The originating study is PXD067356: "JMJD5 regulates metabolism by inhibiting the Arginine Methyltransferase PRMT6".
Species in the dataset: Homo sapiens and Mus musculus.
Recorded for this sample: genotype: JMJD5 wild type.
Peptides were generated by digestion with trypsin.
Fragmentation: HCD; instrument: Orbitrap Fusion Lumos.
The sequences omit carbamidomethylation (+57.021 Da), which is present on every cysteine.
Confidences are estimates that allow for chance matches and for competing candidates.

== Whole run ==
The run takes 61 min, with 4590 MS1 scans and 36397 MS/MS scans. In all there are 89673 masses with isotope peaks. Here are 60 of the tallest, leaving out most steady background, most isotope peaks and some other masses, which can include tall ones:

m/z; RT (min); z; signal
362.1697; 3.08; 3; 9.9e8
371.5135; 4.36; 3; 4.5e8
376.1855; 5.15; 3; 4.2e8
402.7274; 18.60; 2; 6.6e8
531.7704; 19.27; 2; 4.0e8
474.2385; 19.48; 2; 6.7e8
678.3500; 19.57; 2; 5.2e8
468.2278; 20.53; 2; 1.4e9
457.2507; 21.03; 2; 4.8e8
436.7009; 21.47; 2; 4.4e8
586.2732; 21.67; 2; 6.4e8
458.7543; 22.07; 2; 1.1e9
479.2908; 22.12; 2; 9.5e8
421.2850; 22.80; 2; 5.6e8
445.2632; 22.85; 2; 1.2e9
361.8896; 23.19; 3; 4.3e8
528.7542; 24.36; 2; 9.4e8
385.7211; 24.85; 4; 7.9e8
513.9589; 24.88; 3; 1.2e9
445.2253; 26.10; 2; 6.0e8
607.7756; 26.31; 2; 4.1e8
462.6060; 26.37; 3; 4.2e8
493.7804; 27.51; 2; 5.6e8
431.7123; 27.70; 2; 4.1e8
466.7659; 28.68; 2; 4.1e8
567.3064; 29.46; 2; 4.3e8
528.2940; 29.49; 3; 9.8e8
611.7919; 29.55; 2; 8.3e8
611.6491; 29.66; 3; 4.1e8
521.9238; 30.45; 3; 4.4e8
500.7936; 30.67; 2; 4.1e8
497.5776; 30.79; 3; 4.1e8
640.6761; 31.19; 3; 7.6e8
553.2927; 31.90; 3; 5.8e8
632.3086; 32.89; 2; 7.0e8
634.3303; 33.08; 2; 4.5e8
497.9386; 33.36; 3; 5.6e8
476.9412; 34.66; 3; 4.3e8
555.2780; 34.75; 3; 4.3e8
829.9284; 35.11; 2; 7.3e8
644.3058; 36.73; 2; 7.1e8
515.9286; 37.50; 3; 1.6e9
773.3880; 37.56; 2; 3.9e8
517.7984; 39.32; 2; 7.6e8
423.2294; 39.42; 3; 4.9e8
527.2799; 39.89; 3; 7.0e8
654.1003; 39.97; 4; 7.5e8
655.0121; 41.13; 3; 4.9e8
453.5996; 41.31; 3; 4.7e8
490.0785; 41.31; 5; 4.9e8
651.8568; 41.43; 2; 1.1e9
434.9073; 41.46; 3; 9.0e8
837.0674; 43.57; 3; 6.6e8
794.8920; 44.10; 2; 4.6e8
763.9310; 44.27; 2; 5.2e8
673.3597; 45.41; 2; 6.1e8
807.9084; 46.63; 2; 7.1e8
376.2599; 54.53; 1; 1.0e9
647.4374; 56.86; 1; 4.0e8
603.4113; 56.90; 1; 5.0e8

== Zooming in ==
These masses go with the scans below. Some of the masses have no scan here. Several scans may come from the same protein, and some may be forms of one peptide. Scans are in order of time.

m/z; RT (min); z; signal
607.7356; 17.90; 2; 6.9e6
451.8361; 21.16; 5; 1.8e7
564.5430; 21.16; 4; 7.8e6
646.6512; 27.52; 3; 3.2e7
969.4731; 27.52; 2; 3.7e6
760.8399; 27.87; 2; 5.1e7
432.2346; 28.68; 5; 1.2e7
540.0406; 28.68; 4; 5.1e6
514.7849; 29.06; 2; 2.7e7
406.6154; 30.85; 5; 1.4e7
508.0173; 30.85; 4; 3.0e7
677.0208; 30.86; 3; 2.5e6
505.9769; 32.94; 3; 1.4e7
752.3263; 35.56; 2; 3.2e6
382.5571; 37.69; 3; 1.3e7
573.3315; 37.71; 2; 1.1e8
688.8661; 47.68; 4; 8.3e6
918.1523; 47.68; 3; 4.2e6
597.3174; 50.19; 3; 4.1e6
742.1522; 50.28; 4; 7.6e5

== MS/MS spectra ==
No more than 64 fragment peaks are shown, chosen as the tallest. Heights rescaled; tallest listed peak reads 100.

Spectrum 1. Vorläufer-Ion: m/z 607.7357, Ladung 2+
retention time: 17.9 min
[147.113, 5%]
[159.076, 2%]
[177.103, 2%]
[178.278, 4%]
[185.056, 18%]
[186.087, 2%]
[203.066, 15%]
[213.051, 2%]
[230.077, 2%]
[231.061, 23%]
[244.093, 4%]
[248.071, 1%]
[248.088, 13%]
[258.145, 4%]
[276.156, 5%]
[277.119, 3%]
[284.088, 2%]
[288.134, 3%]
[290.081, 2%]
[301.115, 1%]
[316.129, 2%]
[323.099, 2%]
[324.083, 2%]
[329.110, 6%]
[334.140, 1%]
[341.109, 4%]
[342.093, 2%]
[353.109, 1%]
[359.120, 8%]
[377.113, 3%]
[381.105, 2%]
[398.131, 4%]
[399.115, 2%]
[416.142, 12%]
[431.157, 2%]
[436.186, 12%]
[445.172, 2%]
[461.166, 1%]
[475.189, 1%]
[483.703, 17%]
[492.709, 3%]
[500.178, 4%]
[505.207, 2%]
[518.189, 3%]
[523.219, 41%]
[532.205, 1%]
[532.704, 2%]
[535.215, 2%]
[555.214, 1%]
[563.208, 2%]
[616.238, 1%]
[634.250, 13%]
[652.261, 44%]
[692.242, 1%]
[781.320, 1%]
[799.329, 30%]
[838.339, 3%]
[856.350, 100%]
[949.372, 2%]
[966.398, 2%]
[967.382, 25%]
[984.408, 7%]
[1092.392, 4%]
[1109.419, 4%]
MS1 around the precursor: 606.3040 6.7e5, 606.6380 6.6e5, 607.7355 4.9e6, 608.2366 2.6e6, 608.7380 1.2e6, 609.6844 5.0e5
Candidate peptides:
1. DDQGFESCEK (0.99)
From: Little elongation complex subunit 2 (ICE2, Q659A1)
Peak annotations:
[147.113, 5%] = y_1
[159.076, 2%] = unknown
[177.103, 2%] = unknown
[178.278, 4%] = unknown
[185.056, 18%] = unknown
[186.087, 2%] = int. QG
[203.066, 15%] = a_2
[213.051, 2%] = b_2-18
[230.077, 2%] = unknown
[231.061, 23%] = b_2
[244.093, 4%] = int. DQ
[248.071, 1%] = int. SC
[248.088, 13%] = unknown
[258.145, 4%] = y_2-18
[276.156, 5%] = y_2
[277.119, 3%] = int. FE
[284.088, 2%] = unknown
[288.134, 3%] = unknown
[290.081, 2%] = int. CE
[301.115, 1%] = int. DQG
[316.129, 2%] = int. GFE-18
[323.099, 2%] = unknown
[324.083, 2%] = unknown
[329.110, 6%] = unknown
[334.140, 1%] = int. GFE
[341.109, 4%] = b_3-18
[342.093, 2%] = b_3-17
[353.109, 1%] = unknown
[359.120, 8%] = b_3
[377.113, 3%] = int. ESC
[381.105, 2%] = unknown
[398.131, 4%] = b_4-18
[399.115, 2%] = b_4-17
[416.142, 12%] = b_4
[431.157, 2%] = unknown
[436.186, 12%] = y_3
[445.172, 2%] = unknown
[461.166, 1%] = unknown
[475.189, 1%] = unknown
[483.703, 17%] = y_8-18(2+)
[492.709, 3%] = y_8(2+)
[500.178, 4%] = unknown
[505.207, 2%] = y_4-18
[518.189, 3%] = unknown
[523.219, 41%] = y_4
[532.205, 1%] = unknown
[532.704, 2%] = unknown
[535.215, 2%] = a_5
[555.214, 1%] = unknown
[563.208, 2%] = b_5
[616.238, 1%] = unknown
[634.250, 13%] = y_5-18
[652.261, 44%] = y_5
[692.242, 1%] = unknown
[781.320, 1%] = y_6-18
[799.329, 30%] = y_6
[838.339, 3%] = y_7-18
[856.350, 100%] = y_7
[949.372, 2%] = unknown
[966.398, 2%] = y_8-18
[967.382, 25%] = y_8-17
[984.408, 7%] = y_8
[1092.392, 4%] = unknown
[1109.419, 4%] = unknown

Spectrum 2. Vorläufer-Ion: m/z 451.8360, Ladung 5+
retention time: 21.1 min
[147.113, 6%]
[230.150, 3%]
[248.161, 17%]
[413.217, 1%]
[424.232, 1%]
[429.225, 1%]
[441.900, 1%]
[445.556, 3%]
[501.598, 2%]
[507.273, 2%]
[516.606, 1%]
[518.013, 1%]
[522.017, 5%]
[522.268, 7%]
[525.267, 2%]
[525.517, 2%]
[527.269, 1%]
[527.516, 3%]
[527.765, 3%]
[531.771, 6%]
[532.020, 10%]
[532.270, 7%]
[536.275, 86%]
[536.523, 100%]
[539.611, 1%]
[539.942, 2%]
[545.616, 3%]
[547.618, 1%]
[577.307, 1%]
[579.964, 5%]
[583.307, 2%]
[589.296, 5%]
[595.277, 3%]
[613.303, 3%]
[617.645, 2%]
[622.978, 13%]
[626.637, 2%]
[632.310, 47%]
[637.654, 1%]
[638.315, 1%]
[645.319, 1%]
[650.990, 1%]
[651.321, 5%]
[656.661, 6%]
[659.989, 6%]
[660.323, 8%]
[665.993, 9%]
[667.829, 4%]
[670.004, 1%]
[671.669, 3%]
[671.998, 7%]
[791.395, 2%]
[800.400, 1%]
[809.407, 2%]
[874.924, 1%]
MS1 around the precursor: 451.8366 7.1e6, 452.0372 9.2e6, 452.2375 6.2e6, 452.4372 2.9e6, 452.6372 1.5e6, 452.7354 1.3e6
Candidate peptides:
1. IGGTRMPTRSHRNPVSMETK (0.90)
From: Little elongation complex subunit 2 (ICE2, Q659A1)
Peak annotations:
[147.113, 6%] = y_1
[230.150, 3%] = y_2-18
[248.161, 17%] = y_2
[413.217, 1%] = unknown
[424.232, 1%] = unknown
[429.225, 1%] = unknown
[441.900, 1%] = unknown
[445.556, 3%] = unknown
[501.598, 2%] = unknown
[507.273, 2%] = unknown
[516.606, 1%] = unknown
[518.013, 1%] = unknown
[522.017, 5%] = unknown
[522.268, 7%] = y_9-18(2+)
[525.267, 2%] = unknown
[525.517, 2%] = unknown
[527.269, 1%] = unknown
[527.516, 3%] = unknown
[527.765, 3%] = unknown
[531.771, 6%] = unknown
[532.020, 10%] = unknown
[532.270, 7%] = unknown
[536.275, 86%] = unknown
[536.523, 100%] = unknown
[539.611, 1%] = unknown
[539.942, 2%] = unknown
[545.616, 3%] = unknown
[547.618, 1%] = unknown
[577.307, 1%] = unknown
[579.964, 5%] = unknown
[583.307, 2%] = b_16(3+)
[589.296, 5%] = b_11-17(2+)
[595.277, 3%] = y_5
[613.303, 3%] = unknown
[617.645, 2%] = unknown
[622.978, 13%] = unknown
[626.637, 2%] = unknown
[632.310, 47%] = unknown
[637.654, 1%] = unknown
[638.315, 1%] = unknown
[645.319, 1%] = unknown
[650.990, 1%] = unknown
[651.321, 5%] = unknown
[656.661, 6%] = unknown
[659.989, 6%] = unknown
[660.323, 8%] = unknown
[665.993, 9%] = unknown
[667.829, 4%] = unknown
[670.004, 1%] = b_18(3+)
[671.669, 3%] = unknown
[671.998, 7%] = unknown
[791.395, 2%] = y_7
[800.400, 1%] = unknown
[809.407, 2%] = unknown
[874.924, 1%] = unknown

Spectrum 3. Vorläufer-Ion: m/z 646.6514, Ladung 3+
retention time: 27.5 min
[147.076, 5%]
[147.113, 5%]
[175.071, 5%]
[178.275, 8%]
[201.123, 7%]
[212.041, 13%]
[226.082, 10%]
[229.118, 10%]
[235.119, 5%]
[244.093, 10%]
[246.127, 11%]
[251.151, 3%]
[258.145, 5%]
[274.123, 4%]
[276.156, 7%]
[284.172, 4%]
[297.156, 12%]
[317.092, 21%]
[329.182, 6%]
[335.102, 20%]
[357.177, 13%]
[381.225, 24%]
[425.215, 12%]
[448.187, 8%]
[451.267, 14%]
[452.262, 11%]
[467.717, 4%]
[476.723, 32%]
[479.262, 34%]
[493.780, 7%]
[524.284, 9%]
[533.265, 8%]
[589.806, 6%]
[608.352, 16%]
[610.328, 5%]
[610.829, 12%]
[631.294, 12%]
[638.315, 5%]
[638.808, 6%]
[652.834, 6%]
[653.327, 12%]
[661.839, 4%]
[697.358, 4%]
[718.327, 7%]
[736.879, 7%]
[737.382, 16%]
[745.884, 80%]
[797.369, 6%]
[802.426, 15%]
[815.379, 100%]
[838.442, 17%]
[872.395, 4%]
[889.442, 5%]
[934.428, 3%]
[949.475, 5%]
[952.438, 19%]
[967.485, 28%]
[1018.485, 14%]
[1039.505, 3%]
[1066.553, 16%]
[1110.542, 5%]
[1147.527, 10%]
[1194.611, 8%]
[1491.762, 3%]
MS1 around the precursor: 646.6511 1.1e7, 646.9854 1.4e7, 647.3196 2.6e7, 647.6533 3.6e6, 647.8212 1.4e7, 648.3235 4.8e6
Candidate peptides:
1. SSCLPAQQVETEGVAPHK (0.99)
From: Little elongation complex subunit 2 (ICE2, Q659A1)
Peak annotations:
[147.076, 5%] = a_2
[147.113, 5%] = y_1
[175.071, 5%] = b_2
[178.275, 8%] = unknown
[201.123, 7%] = int. VE-28
[212.041, 13%] = unknown
[226.082, 10%] = unknown
[229.118, 10%] = int. VE
[235.119, 5%] = int. PH
[244.093, 10%] = unknown
[246.127, 11%] = int. CL-28
[251.151, 3%] = unknown
[258.145, 5%] = unknown
[274.123, 4%] = int. CL
[276.156, 7%] = unknown
[284.172, 4%] = y_2
[297.156, 12%] = int. PAQ
[317.092, 21%] = b_3-18
[329.182, 6%] = unknown
[335.102, 20%] = b_3
[357.177, 13%] = int. QVE
[381.225, 24%] = y_3
[425.215, 12%] = int. PAQQ
[448.187, 8%] = b_4
[451.267, 14%] = unknown
[452.262, 11%] = y_4
[467.717, 4%] = unknown
[476.723, 32%] = unknown
[479.262, 34%] = unknown
[493.780, 7%] = unknown
[524.284, 9%] = int. PAQQV
[533.265, 8%] = unknown
[589.806, 6%] = unknown
[608.352, 16%] = y_6
[610.328, 5%] = unknown
[610.829, 12%] = unknown
[631.294, 12%] = unknown
[638.315, 5%] = unknown
[638.808, 6%] = unknown
[652.834, 6%] = y_12-18(2+)
[653.327, 12%] = y_12-17(2+)
[661.839, 4%] = y_12(2+)
[697.358, 4%] = y_13(2+)
[718.327, 7%] = unknown
[736.879, 7%] = y_14-18(2+)
[737.382, 16%] = unknown
[745.884, 80%] = y_14(2+)
[797.369, 6%] = unknown
[802.426, 15%] = y_15(2+)
[815.379, 100%] = unknown
[838.442, 17%] = y_8
[872.395, 4%] = b_8
[889.442, 5%] = unknown
[934.428, 3%] = unknown
[949.475, 5%] = y_9-18
[952.438, 19%] = unknown
[967.485, 28%] = y_9
[1018.485, 14%] = unknown
[1039.505, 3%] = unknown
[1066.553, 16%] = y_10
[1110.542, 5%] = unknown
[1147.527, 10%] = unknown
[1194.611, 8%] = y_11
[1491.762, 3%] = unknown

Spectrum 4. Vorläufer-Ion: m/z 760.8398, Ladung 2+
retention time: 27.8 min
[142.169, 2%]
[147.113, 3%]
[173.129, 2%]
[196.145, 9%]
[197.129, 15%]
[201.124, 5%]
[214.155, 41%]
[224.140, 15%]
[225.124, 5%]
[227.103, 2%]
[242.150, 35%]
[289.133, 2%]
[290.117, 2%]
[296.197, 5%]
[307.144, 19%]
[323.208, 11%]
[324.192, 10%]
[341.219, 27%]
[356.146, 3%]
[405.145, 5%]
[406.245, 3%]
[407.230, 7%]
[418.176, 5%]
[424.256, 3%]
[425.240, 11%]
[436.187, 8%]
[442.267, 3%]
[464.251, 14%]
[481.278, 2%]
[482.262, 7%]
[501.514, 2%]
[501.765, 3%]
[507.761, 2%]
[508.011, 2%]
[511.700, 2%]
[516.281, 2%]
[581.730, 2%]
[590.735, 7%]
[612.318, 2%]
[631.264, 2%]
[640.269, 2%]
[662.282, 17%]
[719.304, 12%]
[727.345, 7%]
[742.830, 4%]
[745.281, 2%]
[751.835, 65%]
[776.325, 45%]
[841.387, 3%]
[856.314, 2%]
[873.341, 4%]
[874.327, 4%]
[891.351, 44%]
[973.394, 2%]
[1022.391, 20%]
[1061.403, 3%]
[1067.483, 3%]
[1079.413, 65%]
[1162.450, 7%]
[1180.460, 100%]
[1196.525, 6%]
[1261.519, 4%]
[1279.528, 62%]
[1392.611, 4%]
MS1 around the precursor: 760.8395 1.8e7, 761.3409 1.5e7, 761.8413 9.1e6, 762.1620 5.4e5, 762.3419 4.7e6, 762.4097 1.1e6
Candidate peptides:
1. QLVTGMDGGPEECK (0.99)
From: Little elongation complex subunit 2 (ICE2, Q659A1)
Peak annotations:
[142.169, 2%] = unknown
[147.113, 3%] = y_1
[173.129, 2%] = int. VT-28
[196.145, 9%] = unknown
[197.129, 15%] = unknown
[201.124, 5%] = int. VT
[214.155, 41%] = a_2
[224.140, 15%] = b_2-18
[225.124, 5%] = b_2-17
[227.103, 2%] = int. PE
[242.150, 35%] = b_2
[289.133, 2%] = y_2-18
[290.117, 2%] = y_2-17
[296.197, 5%] = unknown
[307.144, 19%] = y_2
[323.208, 11%] = b_3-18
[324.192, 10%] = b_3-17
[341.219, 27%] = b_3
[356.146, 3%] = int. PEE
[405.145, 5%] = int. TGMD
[406.245, 3%] = unknown
[407.230, 7%] = unknown
[418.176, 5%] = y_3-18
[424.256, 3%] = b_4-18
[425.240, 11%] = b_4-17
[436.187, 8%] = y_3
[442.267, 3%] = b_4
[464.251, 14%] = unknown
[481.278, 2%] = b_5-18
[482.262, 7%] = b_5-17
[501.514, 2%] = unknown
[501.765, 3%] = unknown
[507.761, 2%] = unknown
[508.011, 2%] = unknown
[511.700, 2%] = y_9(2+)
[516.281, 2%] = unknown
[581.730, 2%] = y_11-18(2+)
[590.735, 7%] = y_11(2+)
[612.318, 2%] = b_6-18
[631.264, 2%] = y_12-18(2+)
[640.269, 2%] = y_12(2+)
[662.282, 17%] = y_5
[719.304, 12%] = y_6
[727.345, 7%] = b_7-18
[742.830, 4%] = unknown
[745.281, 2%] = unknown
[751.835, 65%] = p-18(2+)
[776.325, 45%] = y_7
[841.387, 3%] = b_9-18
[856.314, 2%] = unknown
[873.341, 4%] = y_8-18
[874.327, 4%] = y_8-17
[891.351, 44%] = y_8
[973.394, 2%] = unknown
[1022.391, 20%] = y_9
[1061.403, 3%] = y_10-18
[1067.483, 3%] = b_11-18
[1079.413, 65%] = y_10
[1162.450, 7%] = y_11-18
[1180.460, 100%] = y_11
[1196.525, 6%] = b_12-18
[1261.519, 4%] = y_12-18
[1279.528, 62%] = y_12
[1392.611, 4%] = y_13

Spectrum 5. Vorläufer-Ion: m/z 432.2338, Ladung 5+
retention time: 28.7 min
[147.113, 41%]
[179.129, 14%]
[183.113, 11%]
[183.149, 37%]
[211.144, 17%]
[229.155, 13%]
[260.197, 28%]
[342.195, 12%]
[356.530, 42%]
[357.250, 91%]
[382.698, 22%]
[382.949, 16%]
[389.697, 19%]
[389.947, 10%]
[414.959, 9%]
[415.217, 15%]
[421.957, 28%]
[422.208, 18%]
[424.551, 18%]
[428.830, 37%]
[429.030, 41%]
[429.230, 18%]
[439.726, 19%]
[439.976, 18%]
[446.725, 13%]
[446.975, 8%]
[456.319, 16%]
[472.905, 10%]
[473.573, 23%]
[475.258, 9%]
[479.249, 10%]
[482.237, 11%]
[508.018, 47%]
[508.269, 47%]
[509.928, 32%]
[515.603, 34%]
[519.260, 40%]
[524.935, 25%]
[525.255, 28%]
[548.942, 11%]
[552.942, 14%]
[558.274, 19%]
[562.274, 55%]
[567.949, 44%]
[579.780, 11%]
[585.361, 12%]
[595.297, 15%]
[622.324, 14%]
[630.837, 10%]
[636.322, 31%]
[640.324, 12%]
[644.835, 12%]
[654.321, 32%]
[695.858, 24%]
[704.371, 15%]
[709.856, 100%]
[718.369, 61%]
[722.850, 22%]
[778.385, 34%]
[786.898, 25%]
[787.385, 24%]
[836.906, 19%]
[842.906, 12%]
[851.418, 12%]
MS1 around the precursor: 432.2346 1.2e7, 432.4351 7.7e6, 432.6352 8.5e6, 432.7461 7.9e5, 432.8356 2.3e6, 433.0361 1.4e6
Candidate peptides:
1. KMTMRERNQIFHEVPLK (0.90)
From: Little elongation complex subunit 2 (ICE2, Q659A1)
Peak annotations:
[147.113, 41%] = y_1
[179.129, 14%] = y_3(2+)
[183.113, 11%] = unknown
[183.149, 37%] = unknown
[211.144, 17%] = unknown
[229.155, 13%] = unknown
[260.197, 28%] = y_2
[342.195, 12%] = unknown
[356.530, 42%] = unknown
[357.250, 91%] = y_3
[382.698, 22%] = unknown
[382.949, 16%] = unknown
[389.697, 19%] = unknown
[389.947, 10%] = unknown
[414.959, 9%] = unknown
[415.217, 15%] = unknown
[421.957, 28%] = unknown
[422.208, 18%] = unknown
[424.551, 18%] = unknown
[428.830, 37%] = p-17(5+)
[429.030, 41%] = p-17(5+) isotope
[429.230, 18%] = p-17(5+) 2nd isotope
[439.726, 19%] = unknown
[439.976, 18%] = unknown
[446.725, 13%] = unknown
[446.975, 8%] = unknown
[456.319, 16%] = y_4
[472.905, 10%] = unknown
[473.573, 23%] = unknown
[475.258, 9%] = unknown
[479.249, 10%] = b_11(3+)
[482.237, 11%] = unknown
[508.018, 47%] = unknown
[508.269, 47%] = unknown
[509.928, 32%] = unknown
[515.603, 34%] = unknown
[519.260, 40%] = unknown
[524.935, 25%] = b_12(3+)
[525.255, 28%] = unknown
[548.942, 11%] = unknown
[552.942, 14%] = unknown
[558.274, 19%] = unknown
[562.274, 55%] = unknown
[567.949, 44%] = b_13(3+)
[579.780, 11%] = b_9-17(2+)
[585.361, 12%] = y_5
[595.297, 15%] = unknown
[622.324, 14%] = unknown
[630.837, 10%] = unknown
[636.322, 31%] = b_10-17(2+)
[640.324, 12%] = unknown
[644.835, 12%] = b_10(2+)
[654.321, 32%] = unknown
[695.858, 24%] = unknown
[704.371, 15%] = unknown
[709.856, 100%] = b_11-17(2+)
[718.369, 61%] = b_11(2+)
[722.850, 22%] = unknown
[778.385, 34%] = b_12-17(2+)
[786.898, 25%] = b_12(2+)
[787.385, 24%] = unknown
[836.906, 19%] = unknown
[842.906, 12%] = b_13-17(2+)
[851.418, 12%] = b_13(2+)

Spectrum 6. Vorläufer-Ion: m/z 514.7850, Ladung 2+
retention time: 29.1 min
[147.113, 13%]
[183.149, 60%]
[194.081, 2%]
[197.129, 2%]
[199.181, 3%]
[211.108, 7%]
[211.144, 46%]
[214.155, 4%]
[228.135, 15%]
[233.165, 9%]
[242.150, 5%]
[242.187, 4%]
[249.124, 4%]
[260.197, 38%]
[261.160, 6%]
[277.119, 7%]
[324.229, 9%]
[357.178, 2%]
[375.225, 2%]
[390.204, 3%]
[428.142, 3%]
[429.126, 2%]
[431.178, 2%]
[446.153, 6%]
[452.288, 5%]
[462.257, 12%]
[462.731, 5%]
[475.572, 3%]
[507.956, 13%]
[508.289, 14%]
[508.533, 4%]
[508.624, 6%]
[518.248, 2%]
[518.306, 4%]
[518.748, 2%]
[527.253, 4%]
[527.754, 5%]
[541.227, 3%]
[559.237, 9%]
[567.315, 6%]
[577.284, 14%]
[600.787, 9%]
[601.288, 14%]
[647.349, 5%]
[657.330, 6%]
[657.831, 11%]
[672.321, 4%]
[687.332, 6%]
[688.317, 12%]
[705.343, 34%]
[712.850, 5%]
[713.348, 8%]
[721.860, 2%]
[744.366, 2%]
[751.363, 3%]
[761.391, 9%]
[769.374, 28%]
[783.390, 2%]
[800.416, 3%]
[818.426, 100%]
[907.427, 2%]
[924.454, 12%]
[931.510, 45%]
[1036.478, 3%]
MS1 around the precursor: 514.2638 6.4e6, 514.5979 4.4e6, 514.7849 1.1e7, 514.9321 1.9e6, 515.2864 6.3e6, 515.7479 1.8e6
Candidate peptides:
1. PLIQDSDLK (0.99)
From: Little elongation complex subunit 2 (ICE2, Q659A1)
Peak annotations:
[147.113, 13%] = y_1
[183.149, 60%] = a_2
[194.081, 2%] = unknown
[197.129, 2%] = unknown
[199.181, 3%] = unknown
[211.108, 7%] = unknown
[211.144, 46%] = b_2
[214.155, 4%] = int. IQ-28
[228.135, 15%] = unknown
[233.165, 9%] = unknown
[242.150, 5%] = int. IQ
[242.187, 4%] = y_2-18
[249.124, 4%] = unknown
[260.197, 38%] = y_2
[261.160, 6%] = unknown
[277.119, 7%] = unknown
[324.229, 9%] = b_3
[357.178, 2%] = int. IQD
[375.225, 2%] = y_3
[390.204, 3%] = unknown
[428.142, 3%] = unknown
[429.126, 2%] = unknown
[431.178, 2%] = int. DSDL
[446.153, 6%] = int. QDSD
[452.288, 5%] = b_4
[462.257, 12%] = y_4
[462.731, 5%] = unknown
[475.572, 3%] = unknown
[507.956, 13%] = unknown
[508.289, 14%] = unknown
[508.533, 4%] = unknown
[508.624, 6%] = unknown
[518.248, 2%] = unknown
[518.306, 4%] = unknown
[518.748, 2%] = unknown
[527.253, 4%] = unknown
[527.754, 5%] = unknown
[541.227, 3%] = unknown
[559.237, 9%] = unknown
[567.315, 6%] = b_5
[577.284, 14%] = y_5
[600.787, 9%] = unknown
[601.288, 14%] = unknown
[647.349, 5%] = unknown
[657.330, 6%] = unknown
[657.831, 11%] = unknown
[672.321, 4%] = unknown
[687.332, 6%] = y_6-18
[688.317, 12%] = y_6-17
[705.343, 34%] = y_6
[712.850, 5%] = unknown
[713.348, 8%] = unknown
[721.860, 2%] = unknown
[744.366, 2%] = unknown
[751.363, 3%] = b_7-18
[761.391, 9%] = unknown
[769.374, 28%] = b_7
[783.390, 2%] = unknown
[800.416, 3%] = y_7-18
[818.426, 100%] = y_7
[907.427, 2%] = unknown
[924.454, 12%] = unknown
[931.510, 45%] = y_8
[1036.478, 3%] = unknown

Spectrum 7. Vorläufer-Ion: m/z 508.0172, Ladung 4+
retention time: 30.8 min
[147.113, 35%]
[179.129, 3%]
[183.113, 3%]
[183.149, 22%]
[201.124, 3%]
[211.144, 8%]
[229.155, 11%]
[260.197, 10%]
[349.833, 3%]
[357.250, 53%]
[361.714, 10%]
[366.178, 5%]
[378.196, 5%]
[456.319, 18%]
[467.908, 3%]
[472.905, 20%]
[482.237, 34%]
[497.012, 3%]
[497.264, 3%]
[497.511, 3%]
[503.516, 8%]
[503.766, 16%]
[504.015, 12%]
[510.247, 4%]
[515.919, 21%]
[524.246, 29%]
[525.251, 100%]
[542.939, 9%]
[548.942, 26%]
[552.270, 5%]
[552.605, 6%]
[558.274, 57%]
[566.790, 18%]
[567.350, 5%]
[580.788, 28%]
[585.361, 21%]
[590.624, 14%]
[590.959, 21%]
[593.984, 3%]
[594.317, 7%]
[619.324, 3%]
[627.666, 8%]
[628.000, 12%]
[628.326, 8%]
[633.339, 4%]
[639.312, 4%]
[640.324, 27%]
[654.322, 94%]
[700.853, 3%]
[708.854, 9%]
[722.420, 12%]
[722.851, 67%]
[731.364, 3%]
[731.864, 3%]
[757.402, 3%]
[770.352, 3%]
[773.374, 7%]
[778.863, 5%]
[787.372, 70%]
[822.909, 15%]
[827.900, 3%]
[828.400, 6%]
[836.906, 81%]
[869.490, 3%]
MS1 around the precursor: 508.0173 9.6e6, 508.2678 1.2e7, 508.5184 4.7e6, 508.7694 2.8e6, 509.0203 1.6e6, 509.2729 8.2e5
Relative to scan 5, this peptide measures about 128.09 Da lighter. Shared peaks include that scan's y_1, y_2, y_3, y_3(2+), y_4 and y_5. Moved by the same mass, divided by the ion's charge: that scan's b_10(2+) to 580.788 (b_9(2+) here), b_11(2+) to 654.322 (b_10(2+) here), b_12(2+) to 722.851 (b_11(2+) here), b_12(3+) to 482.237 (b_11(3+) here), b_13(2+) to 787.372 (b_12(2+) here).
Candidate peptides:
1. MTMRERNQIFHEVPLK (0.99)
From: Little elongation complex subunit 2 (ICE2, Q659A1)
Peak annotations:
[147.113, 35%] = y_1
[179.129, 3%] = y_3(2+)
[183.113, 3%] = unknown
[183.149, 22%] = int. PL-28
[201.124, 3%] = unknown
[211.144, 8%] = int. PL
[229.155, 11%] = unknown
[260.197, 10%] = y_2
[349.833, 3%] = b_8(3+)
[357.250, 53%] = y_3
[361.714, 10%] = y_6(2+)
[366.178, 5%] = int. HEV
[378.196, 5%] = unknown
[456.319, 18%] = y_4
[467.908, 3%] = unknown
[472.905, 20%] = unknown
[482.237, 34%] = b_11(3+)
[497.012, 3%] = unknown
[497.264, 3%] = unknown
[497.511, 3%] = unknown
[503.516, 8%] = p-18(4+)
[503.766, 16%] = p-17(4+)
[504.015, 12%] = p-17(4+) isotope
[510.247, 4%] = unknown
[515.919, 21%] = unknown
[524.246, 29%] = b_8(2+)
[525.251, 100%] = b_12(3+)
[542.939, 9%] = unknown
[548.942, 26%] = unknown
[552.270, 5%] = unknown
[552.605, 6%] = unknown
[558.274, 57%] = b_13(3+)
[566.790, 18%] = unknown
[567.350, 5%] = y_5-18
[580.788, 28%] = b_9(2+)
[585.361, 21%] = y_5
[590.624, 14%] = b_14(3+)
[590.959, 21%] = b_14(3+) isotope
[593.984, 3%] = unknown
[594.317, 7%] = unknown
[619.324, 3%] = unknown
[627.666, 8%] = unknown
[628.000, 12%] = unknown
[628.326, 8%] = b_15(3+)
[633.339, 4%] = y_15(3+)
[639.312, 4%] = unknown
[640.324, 27%] = unknown
[654.322, 94%] = b_10(2+)
[700.853, 3%] = unknown
[708.854, 9%] = unknown
[722.420, 12%] = y_6
[722.851, 67%] = b_11(2+)
[731.364, 3%] = unknown
[731.864, 3%] = unknown
[757.402, 3%] = unknown
[770.352, 3%] = unknown
[773.374, 7%] = unknown
[778.863, 5%] = b_12-17(2+)
[787.372, 70%] = b_12(2+)
[822.909, 15%] = unknown
[827.900, 3%] = b_13-18(2+)
[828.400, 6%] = b_13-17(2+)
[836.906, 81%] = b_13(2+)
[869.490, 3%] = y_7

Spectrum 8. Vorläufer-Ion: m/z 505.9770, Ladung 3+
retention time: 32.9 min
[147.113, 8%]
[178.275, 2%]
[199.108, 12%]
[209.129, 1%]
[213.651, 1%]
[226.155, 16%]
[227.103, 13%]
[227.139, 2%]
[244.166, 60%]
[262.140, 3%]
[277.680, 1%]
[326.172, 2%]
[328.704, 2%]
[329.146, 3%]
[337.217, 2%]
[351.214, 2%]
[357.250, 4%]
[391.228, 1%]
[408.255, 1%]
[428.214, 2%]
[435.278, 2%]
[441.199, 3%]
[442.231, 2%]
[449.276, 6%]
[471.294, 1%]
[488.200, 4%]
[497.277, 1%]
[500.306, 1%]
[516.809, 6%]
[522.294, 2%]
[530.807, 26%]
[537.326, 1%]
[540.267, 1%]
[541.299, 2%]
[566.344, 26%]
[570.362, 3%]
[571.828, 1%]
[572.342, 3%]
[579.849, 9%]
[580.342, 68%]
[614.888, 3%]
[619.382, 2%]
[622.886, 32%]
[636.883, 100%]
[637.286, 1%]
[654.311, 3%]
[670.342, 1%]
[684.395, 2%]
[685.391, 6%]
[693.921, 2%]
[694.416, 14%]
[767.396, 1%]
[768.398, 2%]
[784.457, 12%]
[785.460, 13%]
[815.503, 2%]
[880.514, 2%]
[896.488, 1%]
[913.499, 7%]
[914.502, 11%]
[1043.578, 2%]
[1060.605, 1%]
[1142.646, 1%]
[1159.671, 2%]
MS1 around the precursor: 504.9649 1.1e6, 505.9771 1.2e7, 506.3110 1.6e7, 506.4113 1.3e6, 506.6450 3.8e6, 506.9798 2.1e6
Candidate peptides:
1. IRRQFPVYVLPK (0.99)
From: Little elongation complex subunit 2 (ICE2, Q659A1)
Peak annotations:
[147.113, 8%] = y_1
[178.275, 2%] = unknown
[199.108, 12%] = unknown
[209.129, 1%] = unknown
[213.651, 1%] = b_3(2+)
[226.155, 16%] = y_2-18
[227.103, 13%] = unknown
[227.139, 2%] = y_2-17
[244.166, 60%] = y_2
[262.140, 3%] = unknown
[277.680, 1%] = b_4(2+)
[326.172, 2%] = unknown
[328.704, 2%] = unknown
[329.146, 3%] = unknown
[337.217, 2%] = unknown
[351.214, 2%] = b_5(2+)
[357.250, 4%] = y_3
[391.228, 1%] = b_6-17(2+)
[408.255, 1%] = y_7(2+)
[428.214, 2%] = unknown
[435.278, 2%] = unknown
[441.199, 3%] = unknown
[442.231, 2%] = unknown
[449.276, 6%] = b_7(2+)
[471.294, 1%] = unknown
[488.200, 4%] = unknown
[497.277, 1%] = unknown
[500.306, 1%] = p-17(3+)
[516.809, 6%] = unknown
[522.294, 2%] = b_8-17(2+)
[530.807, 26%] = b_8(2+)
[537.326, 1%] = b_4-17
[540.267, 1%] = unknown
[541.299, 2%] = unknown
[566.344, 26%] = unknown
[570.362, 3%] = unknown
[571.828, 1%] = b_9-17(2+)
[572.342, 3%] = int. PVYVL
[579.849, 9%] = unknown
[580.342, 68%] = b_9(2+)
[614.888, 3%] = unknown
[619.382, 2%] = y_5
[622.886, 32%] = unknown
[636.883, 100%] = b_10(2+)
[637.286, 1%] = unknown
[654.311, 3%] = unknown
[670.342, 1%] = unknown
[684.395, 2%] = b_5-17
[685.391, 6%] = unknown
[693.921, 2%] = unknown
[694.416, 14%] = unknown
[767.396, 1%] = unknown
[768.398, 2%] = unknown
[784.457, 12%] = unknown
[785.460, 13%] = unknown
[815.503, 2%] = y_7
[880.514, 2%] = b_7-17
[896.488, 1%] = unknown
[913.499, 7%] = unknown
[914.502, 11%] = unknown
[1043.578, 2%] = b_8-17
[1060.605, 1%] = b_8
[1142.646, 1%] = b_9-17
[1159.671, 2%] = b_9

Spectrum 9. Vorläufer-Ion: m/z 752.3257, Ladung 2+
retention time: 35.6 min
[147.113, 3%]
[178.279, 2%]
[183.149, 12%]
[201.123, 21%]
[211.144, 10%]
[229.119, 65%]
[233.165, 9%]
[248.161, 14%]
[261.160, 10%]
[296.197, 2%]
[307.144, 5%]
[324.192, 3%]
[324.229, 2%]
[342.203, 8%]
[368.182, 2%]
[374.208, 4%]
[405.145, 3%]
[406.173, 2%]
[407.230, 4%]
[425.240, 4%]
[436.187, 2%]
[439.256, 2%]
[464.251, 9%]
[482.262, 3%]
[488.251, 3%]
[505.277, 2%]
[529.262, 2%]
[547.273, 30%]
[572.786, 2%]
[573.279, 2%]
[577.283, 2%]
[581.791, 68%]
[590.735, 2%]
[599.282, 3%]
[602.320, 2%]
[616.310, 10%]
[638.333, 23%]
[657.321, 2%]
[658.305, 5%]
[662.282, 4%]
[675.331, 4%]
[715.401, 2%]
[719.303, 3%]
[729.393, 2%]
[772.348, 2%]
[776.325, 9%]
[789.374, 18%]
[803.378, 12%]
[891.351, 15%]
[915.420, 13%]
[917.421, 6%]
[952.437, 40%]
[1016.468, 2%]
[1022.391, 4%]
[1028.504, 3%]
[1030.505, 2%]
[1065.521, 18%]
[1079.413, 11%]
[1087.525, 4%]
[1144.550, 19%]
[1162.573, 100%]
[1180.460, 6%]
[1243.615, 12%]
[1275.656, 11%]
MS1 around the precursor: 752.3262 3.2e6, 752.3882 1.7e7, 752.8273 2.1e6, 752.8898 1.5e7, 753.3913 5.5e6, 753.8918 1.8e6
Compared with scan 4, this peptide measures about 17.03 Da lighter. Recurring here: that scan's y_5, y_6, y_7, y_8, y_9, y_10, y_11 and y_11(2+). Shifted by that mass: scan 4's b_3 to 324.192, b_4 to 425.240.
Candidate peptides:
1. [-17.0265]-QLVTGMDGGPEECK (0.90)
From: Little elongation complex subunit 2 (ICE2, Q659A1)
Peak annotations:
[147.113, 3%] = y_1
[178.279, 2%] = unknown
[183.149, 12%] = unknown
[201.123, 21%] = unknown
[211.144, 10%] = unknown
[229.119, 65%] = unknown
[233.165, 9%] = unknown
[248.161, 14%] = unknown
[261.160, 10%] = unknown
[296.197, 2%] = a_3
[307.144, 5%] = y_2
[324.192, 3%] = b_3
[324.229, 2%] = unknown
[342.203, 8%] = unknown
[368.182, 2%] = unknown
[374.208, 4%] = unknown
[405.145, 3%] = unknown
[406.173, 2%] = unknown
[407.230, 4%] = b_4-18
[425.240, 4%] = b_4
[436.187, 2%] = y_3
[439.256, 2%] = unknown
[464.251, 9%] = b_5-18
[482.262, 3%] = b_5
[488.251, 3%] = unknown
[505.277, 2%] = unknown
[529.262, 2%] = unknown
[547.273, 30%] = unknown
[572.786, 2%] = unknown
[573.279, 2%] = unknown
[577.283, 2%] = unknown
[581.791, 68%] = unknown
[590.735, 2%] = y_11(2+)
[599.282, 3%] = unknown
[602.320, 2%] = unknown
[616.310, 10%] = unknown
[638.333, 23%] = unknown
[657.321, 2%] = unknown
[658.305, 5%] = unknown
[662.282, 4%] = y_5
[675.331, 4%] = unknown
[715.401, 2%] = unknown
[719.303, 3%] = y_6
[729.393, 2%] = unknown
[772.348, 2%] = unknown
[776.325, 9%] = y_7
[789.374, 18%] = unknown
[803.378, 12%] = unknown
[891.351, 15%] = y_8
[915.420, 13%] = unknown
[917.421, 6%] = unknown
[952.437, 40%] = unknown
[1016.468, 2%] = unknown
[1022.391, 4%] = y_9
[1028.504, 3%] = unknown
[1030.505, 2%] = unknown
[1065.521, 18%] = unknown
[1079.413, 11%] = y_10
[1087.525, 4%] = unknown
[1144.550, 19%] = unknown
[1162.573, 100%] = unknown
[1180.460, 6%] = y_11
[1243.615, 12%] = unknown
[1275.656, 11%] = unknown
Apparently also in the isolation window: VELPLYNQPSDTK, 2+, precursor 752.39. Ions: b_2 229.119, y_2 248.161, b_3 342.203, b_4 439.256, y_5 547.273, y_6 675.331, b_6 715.401, y_7 789.374, y_8 952.437, y_9 1065.521, y_10 1162.573, y_11 1275.656

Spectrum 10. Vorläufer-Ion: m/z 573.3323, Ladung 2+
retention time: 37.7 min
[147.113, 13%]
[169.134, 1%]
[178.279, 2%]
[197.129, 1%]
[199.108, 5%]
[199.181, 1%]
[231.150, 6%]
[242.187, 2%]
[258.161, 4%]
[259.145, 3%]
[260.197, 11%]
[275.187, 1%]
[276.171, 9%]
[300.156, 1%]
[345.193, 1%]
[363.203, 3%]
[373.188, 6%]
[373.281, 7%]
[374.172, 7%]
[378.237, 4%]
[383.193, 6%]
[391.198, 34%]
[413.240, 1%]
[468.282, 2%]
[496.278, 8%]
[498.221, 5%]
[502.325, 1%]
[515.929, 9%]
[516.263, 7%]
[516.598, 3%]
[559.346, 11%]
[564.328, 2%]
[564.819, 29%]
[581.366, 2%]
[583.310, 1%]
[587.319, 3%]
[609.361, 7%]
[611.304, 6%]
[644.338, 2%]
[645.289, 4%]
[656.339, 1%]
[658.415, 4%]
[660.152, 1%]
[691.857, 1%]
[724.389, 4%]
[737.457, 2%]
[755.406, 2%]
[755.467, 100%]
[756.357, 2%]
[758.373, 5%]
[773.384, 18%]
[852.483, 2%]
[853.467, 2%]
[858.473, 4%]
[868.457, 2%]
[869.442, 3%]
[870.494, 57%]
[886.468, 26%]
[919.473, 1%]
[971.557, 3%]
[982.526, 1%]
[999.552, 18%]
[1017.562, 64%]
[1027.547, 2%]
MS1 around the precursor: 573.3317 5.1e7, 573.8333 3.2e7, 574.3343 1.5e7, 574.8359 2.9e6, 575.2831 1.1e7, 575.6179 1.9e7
Candidate peptides:
1. KFDPVGEILK (0.99)
From: Little elongation complex subunit 2 (ICE2, Q659A1)
Peak annotations:
[147.113, 13%] = y_1
[169.134, 1%] = int. PV-28
[178.279, 2%] = unknown
[197.129, 1%] = int. PV
[199.108, 5%] = unknown
[199.181, 1%] = unknown
[231.150, 6%] = unknown
[242.187, 2%] = y_2-18
[258.161, 4%] = b_2-18
[259.145, 3%] = b_2-17
[260.197, 11%] = y_2
[275.187, 1%] = unknown
[276.171, 9%] = b_2
[300.156, 1%] = int. GEI
[345.193, 1%] = unknown
[363.203, 3%] = a_3
[373.188, 6%] = b_3-18
[373.281, 7%] = y_3
[374.172, 7%] = b_3-17
[378.237, 4%] = y_7(2+)
[383.193, 6%] = int. PVGE
[391.198, 34%] = b_3
[413.240, 1%] = int. GEIL
[468.282, 2%] = unknown
[496.278, 8%] = int. PVGEI
[498.221, 5%] = unknown
[502.325, 1%] = y_4
[515.929, 9%] = unknown
[516.263, 7%] = unknown
[516.598, 3%] = unknown
[559.346, 11%] = y_5
[564.328, 2%] = p-18(2+)
[564.819, 29%] = p-17(2+)
[581.366, 2%] = unknown
[583.310, 1%] = unknown
[587.319, 3%] = b_5
[609.361, 7%] = int. PVGEIL
[611.304, 6%] = unknown
[644.338, 2%] = b_6
[645.289, 4%] = unknown
[656.339, 1%] = unknown
[658.415, 4%] = y_6
[660.152, 1%] = unknown
[691.857, 1%] = unknown
[724.389, 4%] = unknown
[737.457, 2%] = y_7-18
[755.406, 2%] = unknown
[755.467, 100%] = y_7
[756.357, 2%] = b_7-17
[758.373, 5%] = unknown
[773.384, 18%] = b_7
[852.483, 2%] = y_8-18
[853.467, 2%] = y_8-17
[858.473, 4%] = a_8
[868.457, 2%] = b_8-18
[869.442, 3%] = b_8-17
[870.494, 57%] = y_8
[886.468, 26%] = b_8
[919.473, 1%] = unknown
[971.557, 3%] = a_9
[982.526, 1%] = b_9-17
[999.552, 18%] = b_9
[1017.562, 64%] = y_9
[1027.547, 2%] = unknown

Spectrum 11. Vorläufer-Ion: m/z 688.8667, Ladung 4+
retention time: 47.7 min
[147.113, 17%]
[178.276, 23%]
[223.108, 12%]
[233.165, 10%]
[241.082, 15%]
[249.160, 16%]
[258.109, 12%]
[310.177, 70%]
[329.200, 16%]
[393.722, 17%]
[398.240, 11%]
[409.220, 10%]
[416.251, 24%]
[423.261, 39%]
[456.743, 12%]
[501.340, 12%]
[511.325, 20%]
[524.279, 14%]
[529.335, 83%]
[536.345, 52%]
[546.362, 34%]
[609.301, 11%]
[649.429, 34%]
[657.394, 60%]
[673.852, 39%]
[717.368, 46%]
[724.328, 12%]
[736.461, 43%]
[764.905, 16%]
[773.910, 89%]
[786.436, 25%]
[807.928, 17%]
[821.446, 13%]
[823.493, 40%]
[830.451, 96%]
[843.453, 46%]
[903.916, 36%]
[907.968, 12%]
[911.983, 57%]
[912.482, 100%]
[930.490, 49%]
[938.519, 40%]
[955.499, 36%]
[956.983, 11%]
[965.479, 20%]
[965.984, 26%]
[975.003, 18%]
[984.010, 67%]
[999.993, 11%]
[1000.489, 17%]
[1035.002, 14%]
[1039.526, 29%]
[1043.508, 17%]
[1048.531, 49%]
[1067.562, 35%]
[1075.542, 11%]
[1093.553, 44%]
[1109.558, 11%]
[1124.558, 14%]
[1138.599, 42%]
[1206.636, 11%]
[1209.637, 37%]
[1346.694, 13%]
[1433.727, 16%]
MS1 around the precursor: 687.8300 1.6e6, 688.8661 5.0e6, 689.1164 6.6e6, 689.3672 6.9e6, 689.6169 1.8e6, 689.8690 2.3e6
Candidate peptides:
1. KLSSLQEGSYLLSHAAEDSSLLIYK (0.99)
From: Little elongation complex subunit 2 (ICE2, Q659A1)
Peak annotations:
[147.113, 17%] = y_1
[178.276, 23%] = unknown
[223.108, 12%] = unknown
[233.165, 10%] = unknown
[241.082, 15%] = unknown
[249.160, 16%] = unknown
[258.109, 12%] = int. QE
[310.177, 70%] = y_2
[329.200, 16%] = b_6(2+)
[393.722, 17%] = b_7(2+)
[398.240, 11%] = b_4-18
[409.220, 10%] = int. LSHA
[416.251, 24%] = b_4
[423.261, 39%] = y_3
[456.743, 12%] = b_9-18(2+)
[501.340, 12%] = a_5
[511.325, 20%] = b_5-18
[524.279, 14%] = unknown
[529.335, 83%] = b_5
[536.345, 52%] = y_4
[546.362, 34%] = unknown
[609.301, 11%] = unknown
[649.429, 34%] = y_5
[657.394, 60%] = b_6
[673.852, 39%] = y_12(2+)
[717.368, 46%] = y_13(2+)
[724.328, 12%] = unknown
[736.461, 43%] = y_6
[764.905, 16%] = y_14-18(2+)
[773.910, 89%] = y_14(2+)
[786.436, 25%] = b_7
[807.928, 17%] = b_15(2+)
[821.446, 13%] = y_15-18(2+)
[823.493, 40%] = y_7
[830.451, 96%] = y_15(2+)
[843.453, 46%] = b_8
[903.916, 36%] = unknown
[907.968, 12%] = b_17(2+)
[911.983, 57%] = y_16(2+)
[912.482, 100%] = b_9-18
[930.490, 49%] = b_9
[938.519, 40%] = y_8
[955.499, 36%] = y_17(2+)
[956.983, 11%] = unknown
[965.479, 20%] = b_18(2+)
[965.984, 26%] = b_18(2+) isotope
[975.003, 18%] = y_18-18(2+)
[984.010, 67%] = y_18(2+)
[999.993, 11%] = b_19-18(2+)
[1000.489, 17%] = b_19-17(2+)
[1035.002, 14%] = unknown
[1039.526, 29%] = y_19-18(2+)
[1043.508, 17%] = b_20-18(2+)
[1048.531, 49%] = y_19(2+)
[1067.562, 35%] = y_9
[1075.542, 11%] = b_10-18
[1093.553, 44%] = b_10
[1109.558, 11%] = unknown
[1124.558, 14%] = unknown
[1138.599, 42%] = y_10
[1206.636, 11%] = b_11
[1209.637, 37%] = y_11
[1346.694, 13%] = y_12
[1433.727, 16%] = y_13

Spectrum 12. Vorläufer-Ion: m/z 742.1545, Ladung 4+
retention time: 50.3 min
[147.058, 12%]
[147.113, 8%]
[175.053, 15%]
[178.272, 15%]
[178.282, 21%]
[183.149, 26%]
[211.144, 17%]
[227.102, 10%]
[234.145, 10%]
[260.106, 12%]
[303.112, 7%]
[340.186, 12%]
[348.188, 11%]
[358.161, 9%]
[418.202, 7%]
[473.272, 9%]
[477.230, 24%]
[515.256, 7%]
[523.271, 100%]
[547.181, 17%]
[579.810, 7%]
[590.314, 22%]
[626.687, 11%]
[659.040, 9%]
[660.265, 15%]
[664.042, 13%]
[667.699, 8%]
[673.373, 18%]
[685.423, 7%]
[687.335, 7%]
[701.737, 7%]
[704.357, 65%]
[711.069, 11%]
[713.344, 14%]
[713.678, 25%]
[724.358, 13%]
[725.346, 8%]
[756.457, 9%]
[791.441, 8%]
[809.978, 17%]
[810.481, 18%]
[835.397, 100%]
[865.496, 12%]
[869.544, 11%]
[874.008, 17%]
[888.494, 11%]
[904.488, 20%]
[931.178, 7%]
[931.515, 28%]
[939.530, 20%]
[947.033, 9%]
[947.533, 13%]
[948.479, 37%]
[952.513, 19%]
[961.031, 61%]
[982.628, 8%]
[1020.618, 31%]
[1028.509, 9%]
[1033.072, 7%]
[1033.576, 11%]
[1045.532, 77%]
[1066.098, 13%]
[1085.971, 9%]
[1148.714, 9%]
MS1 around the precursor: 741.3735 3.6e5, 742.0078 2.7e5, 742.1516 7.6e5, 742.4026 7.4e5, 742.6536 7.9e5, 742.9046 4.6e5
Candidate peptides:
1. [+43.0058]-MQDELLKPISRKVPELPLMNLENSK (0.90)
From: Little elongation complex subunit 2 (ICE2, Q659A1)
Peak annotations:
[147.058, 12%] = a_1
[147.113, 8%] = y_1
[175.053, 15%] = b_1
[178.272, 15%] = unknown
[178.282, 21%] = unknown
[183.149, 26%] = int. PI-28
[211.144, 17%] = int. PI
[227.102, 10%] = int. PE
[234.145, 10%] = y_2
[260.106, 12%] = unknown
[303.112, 7%] = b_2
[340.186, 12%] = int. PEL
[348.188, 11%] = y_3
[358.161, 9%] = int. DEL
[418.202, 7%] = y_7(2+)
[473.272, 9%] = unknown
[477.230, 24%] = y_4
[515.256, 7%] = unknown
[523.271, 100%] = y_9(2+)
[547.181, 17%] = b_4
[579.810, 7%] = y_10(2+)
[590.314, 22%] = y_5
[626.687, 11%] = unknown
[659.040, 9%] = unknown
[660.265, 15%] = b_5
[664.042, 13%] = unknown
[667.699, 8%] = unknown
[673.373, 18%] = b_17(3+)
[685.423, 7%] = unknown
[687.335, 7%] = y_6-17
[701.737, 7%] = unknown
[704.357, 65%] = y_6
[711.069, 11%] = b_18(3+)
[713.344, 14%] = unknown
[713.678, 25%] = unknown
[724.358, 13%] = unknown
[725.346, 8%] = unknown
[756.457, 9%] = unknown
[791.441, 8%] = b_13(2+)
[809.978, 17%] = unknown
[810.481, 18%] = unknown
[835.397, 100%] = y_7
[865.496, 12%] = unknown
[869.544, 11%] = unknown
[874.008, 17%] = unknown
[888.494, 11%] = y_23(3+)
[904.488, 20%] = b_15(2+)
[931.178, 7%] = y_24(3+)
[931.515, 28%] = unknown
[939.530, 20%] = unknown
[947.033, 9%] = unknown
[947.533, 13%] = unknown
[948.479, 37%] = y_8
[952.513, 19%] = b_16-17(2+)
[961.031, 61%] = b_16(2+)
[982.628, 8%] = unknown
[1020.618, 31%] = unknown
[1028.509, 9%] = y_9-17
[1033.072, 7%] = y_18(2+)
[1033.576, 11%] = y_18(2+) isotope
[1045.532, 77%] = y_9
[1066.098, 13%] = b_18(2+)
[1085.971, 9%] = unknown
[1148.714, 9%] = unknown

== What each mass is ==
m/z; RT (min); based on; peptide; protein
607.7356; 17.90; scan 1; DDQGFESCEK; ICE2
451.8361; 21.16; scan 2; IGGTRMPTRSHRNPVSMETK; ICE2
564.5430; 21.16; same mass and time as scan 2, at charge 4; IGGTRMPTRSHRNPVSMETK; ICE2
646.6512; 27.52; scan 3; SSCLPAQQVETEGVAPHK; ICE2
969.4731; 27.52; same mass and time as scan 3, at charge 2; SSCLPAQQVETEGVAPHK; ICE2
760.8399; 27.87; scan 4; QLVTGMDGGPEECK; ICE2
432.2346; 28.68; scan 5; KMTMRERNQIFHEVPLK; ICE2
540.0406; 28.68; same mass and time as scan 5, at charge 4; KMTMRERNQIFHEVPLK; ICE2
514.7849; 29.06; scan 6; PLIQDSDLK; ICE2
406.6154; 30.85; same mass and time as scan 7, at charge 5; MTMRERNQIFHEVPLK; ICE2
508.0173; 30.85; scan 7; MTMRERNQIFHEVPLK; ICE2
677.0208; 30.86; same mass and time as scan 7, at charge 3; MTMRERNQIFHEVPLK; ICE2
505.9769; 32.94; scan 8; IRRQFPVYVLPK; ICE2
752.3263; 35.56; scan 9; [-17.0265]-QLVTGMDGGPEECK; ICE2
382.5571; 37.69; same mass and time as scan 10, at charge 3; KFDPVGEILK; ICE2
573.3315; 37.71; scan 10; KFDPVGEILK; ICE2
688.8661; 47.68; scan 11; KLSSLQEGSYLLSHAAEDSSLLIYK; ICE2
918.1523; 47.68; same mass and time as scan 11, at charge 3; KLSSLQEGSYLLSHAAEDSSLLIYK; ICE2
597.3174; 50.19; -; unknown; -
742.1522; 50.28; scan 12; [+43.0058]-MQDELLKPISRKVPELPLMNLENSK; ICE2

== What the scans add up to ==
- Scans 1, 2, 3, 4, 5, 6, 7, 8, 9, 10, 11 and 12: 11 peptides of Little elongation complex subunit 2 (ICE2, Q659A1). These scans cover residues 332-348, 469-482, 485-494, 501-509, 641-675, 763-774, 851-875 and 941-978 of its 982 residues.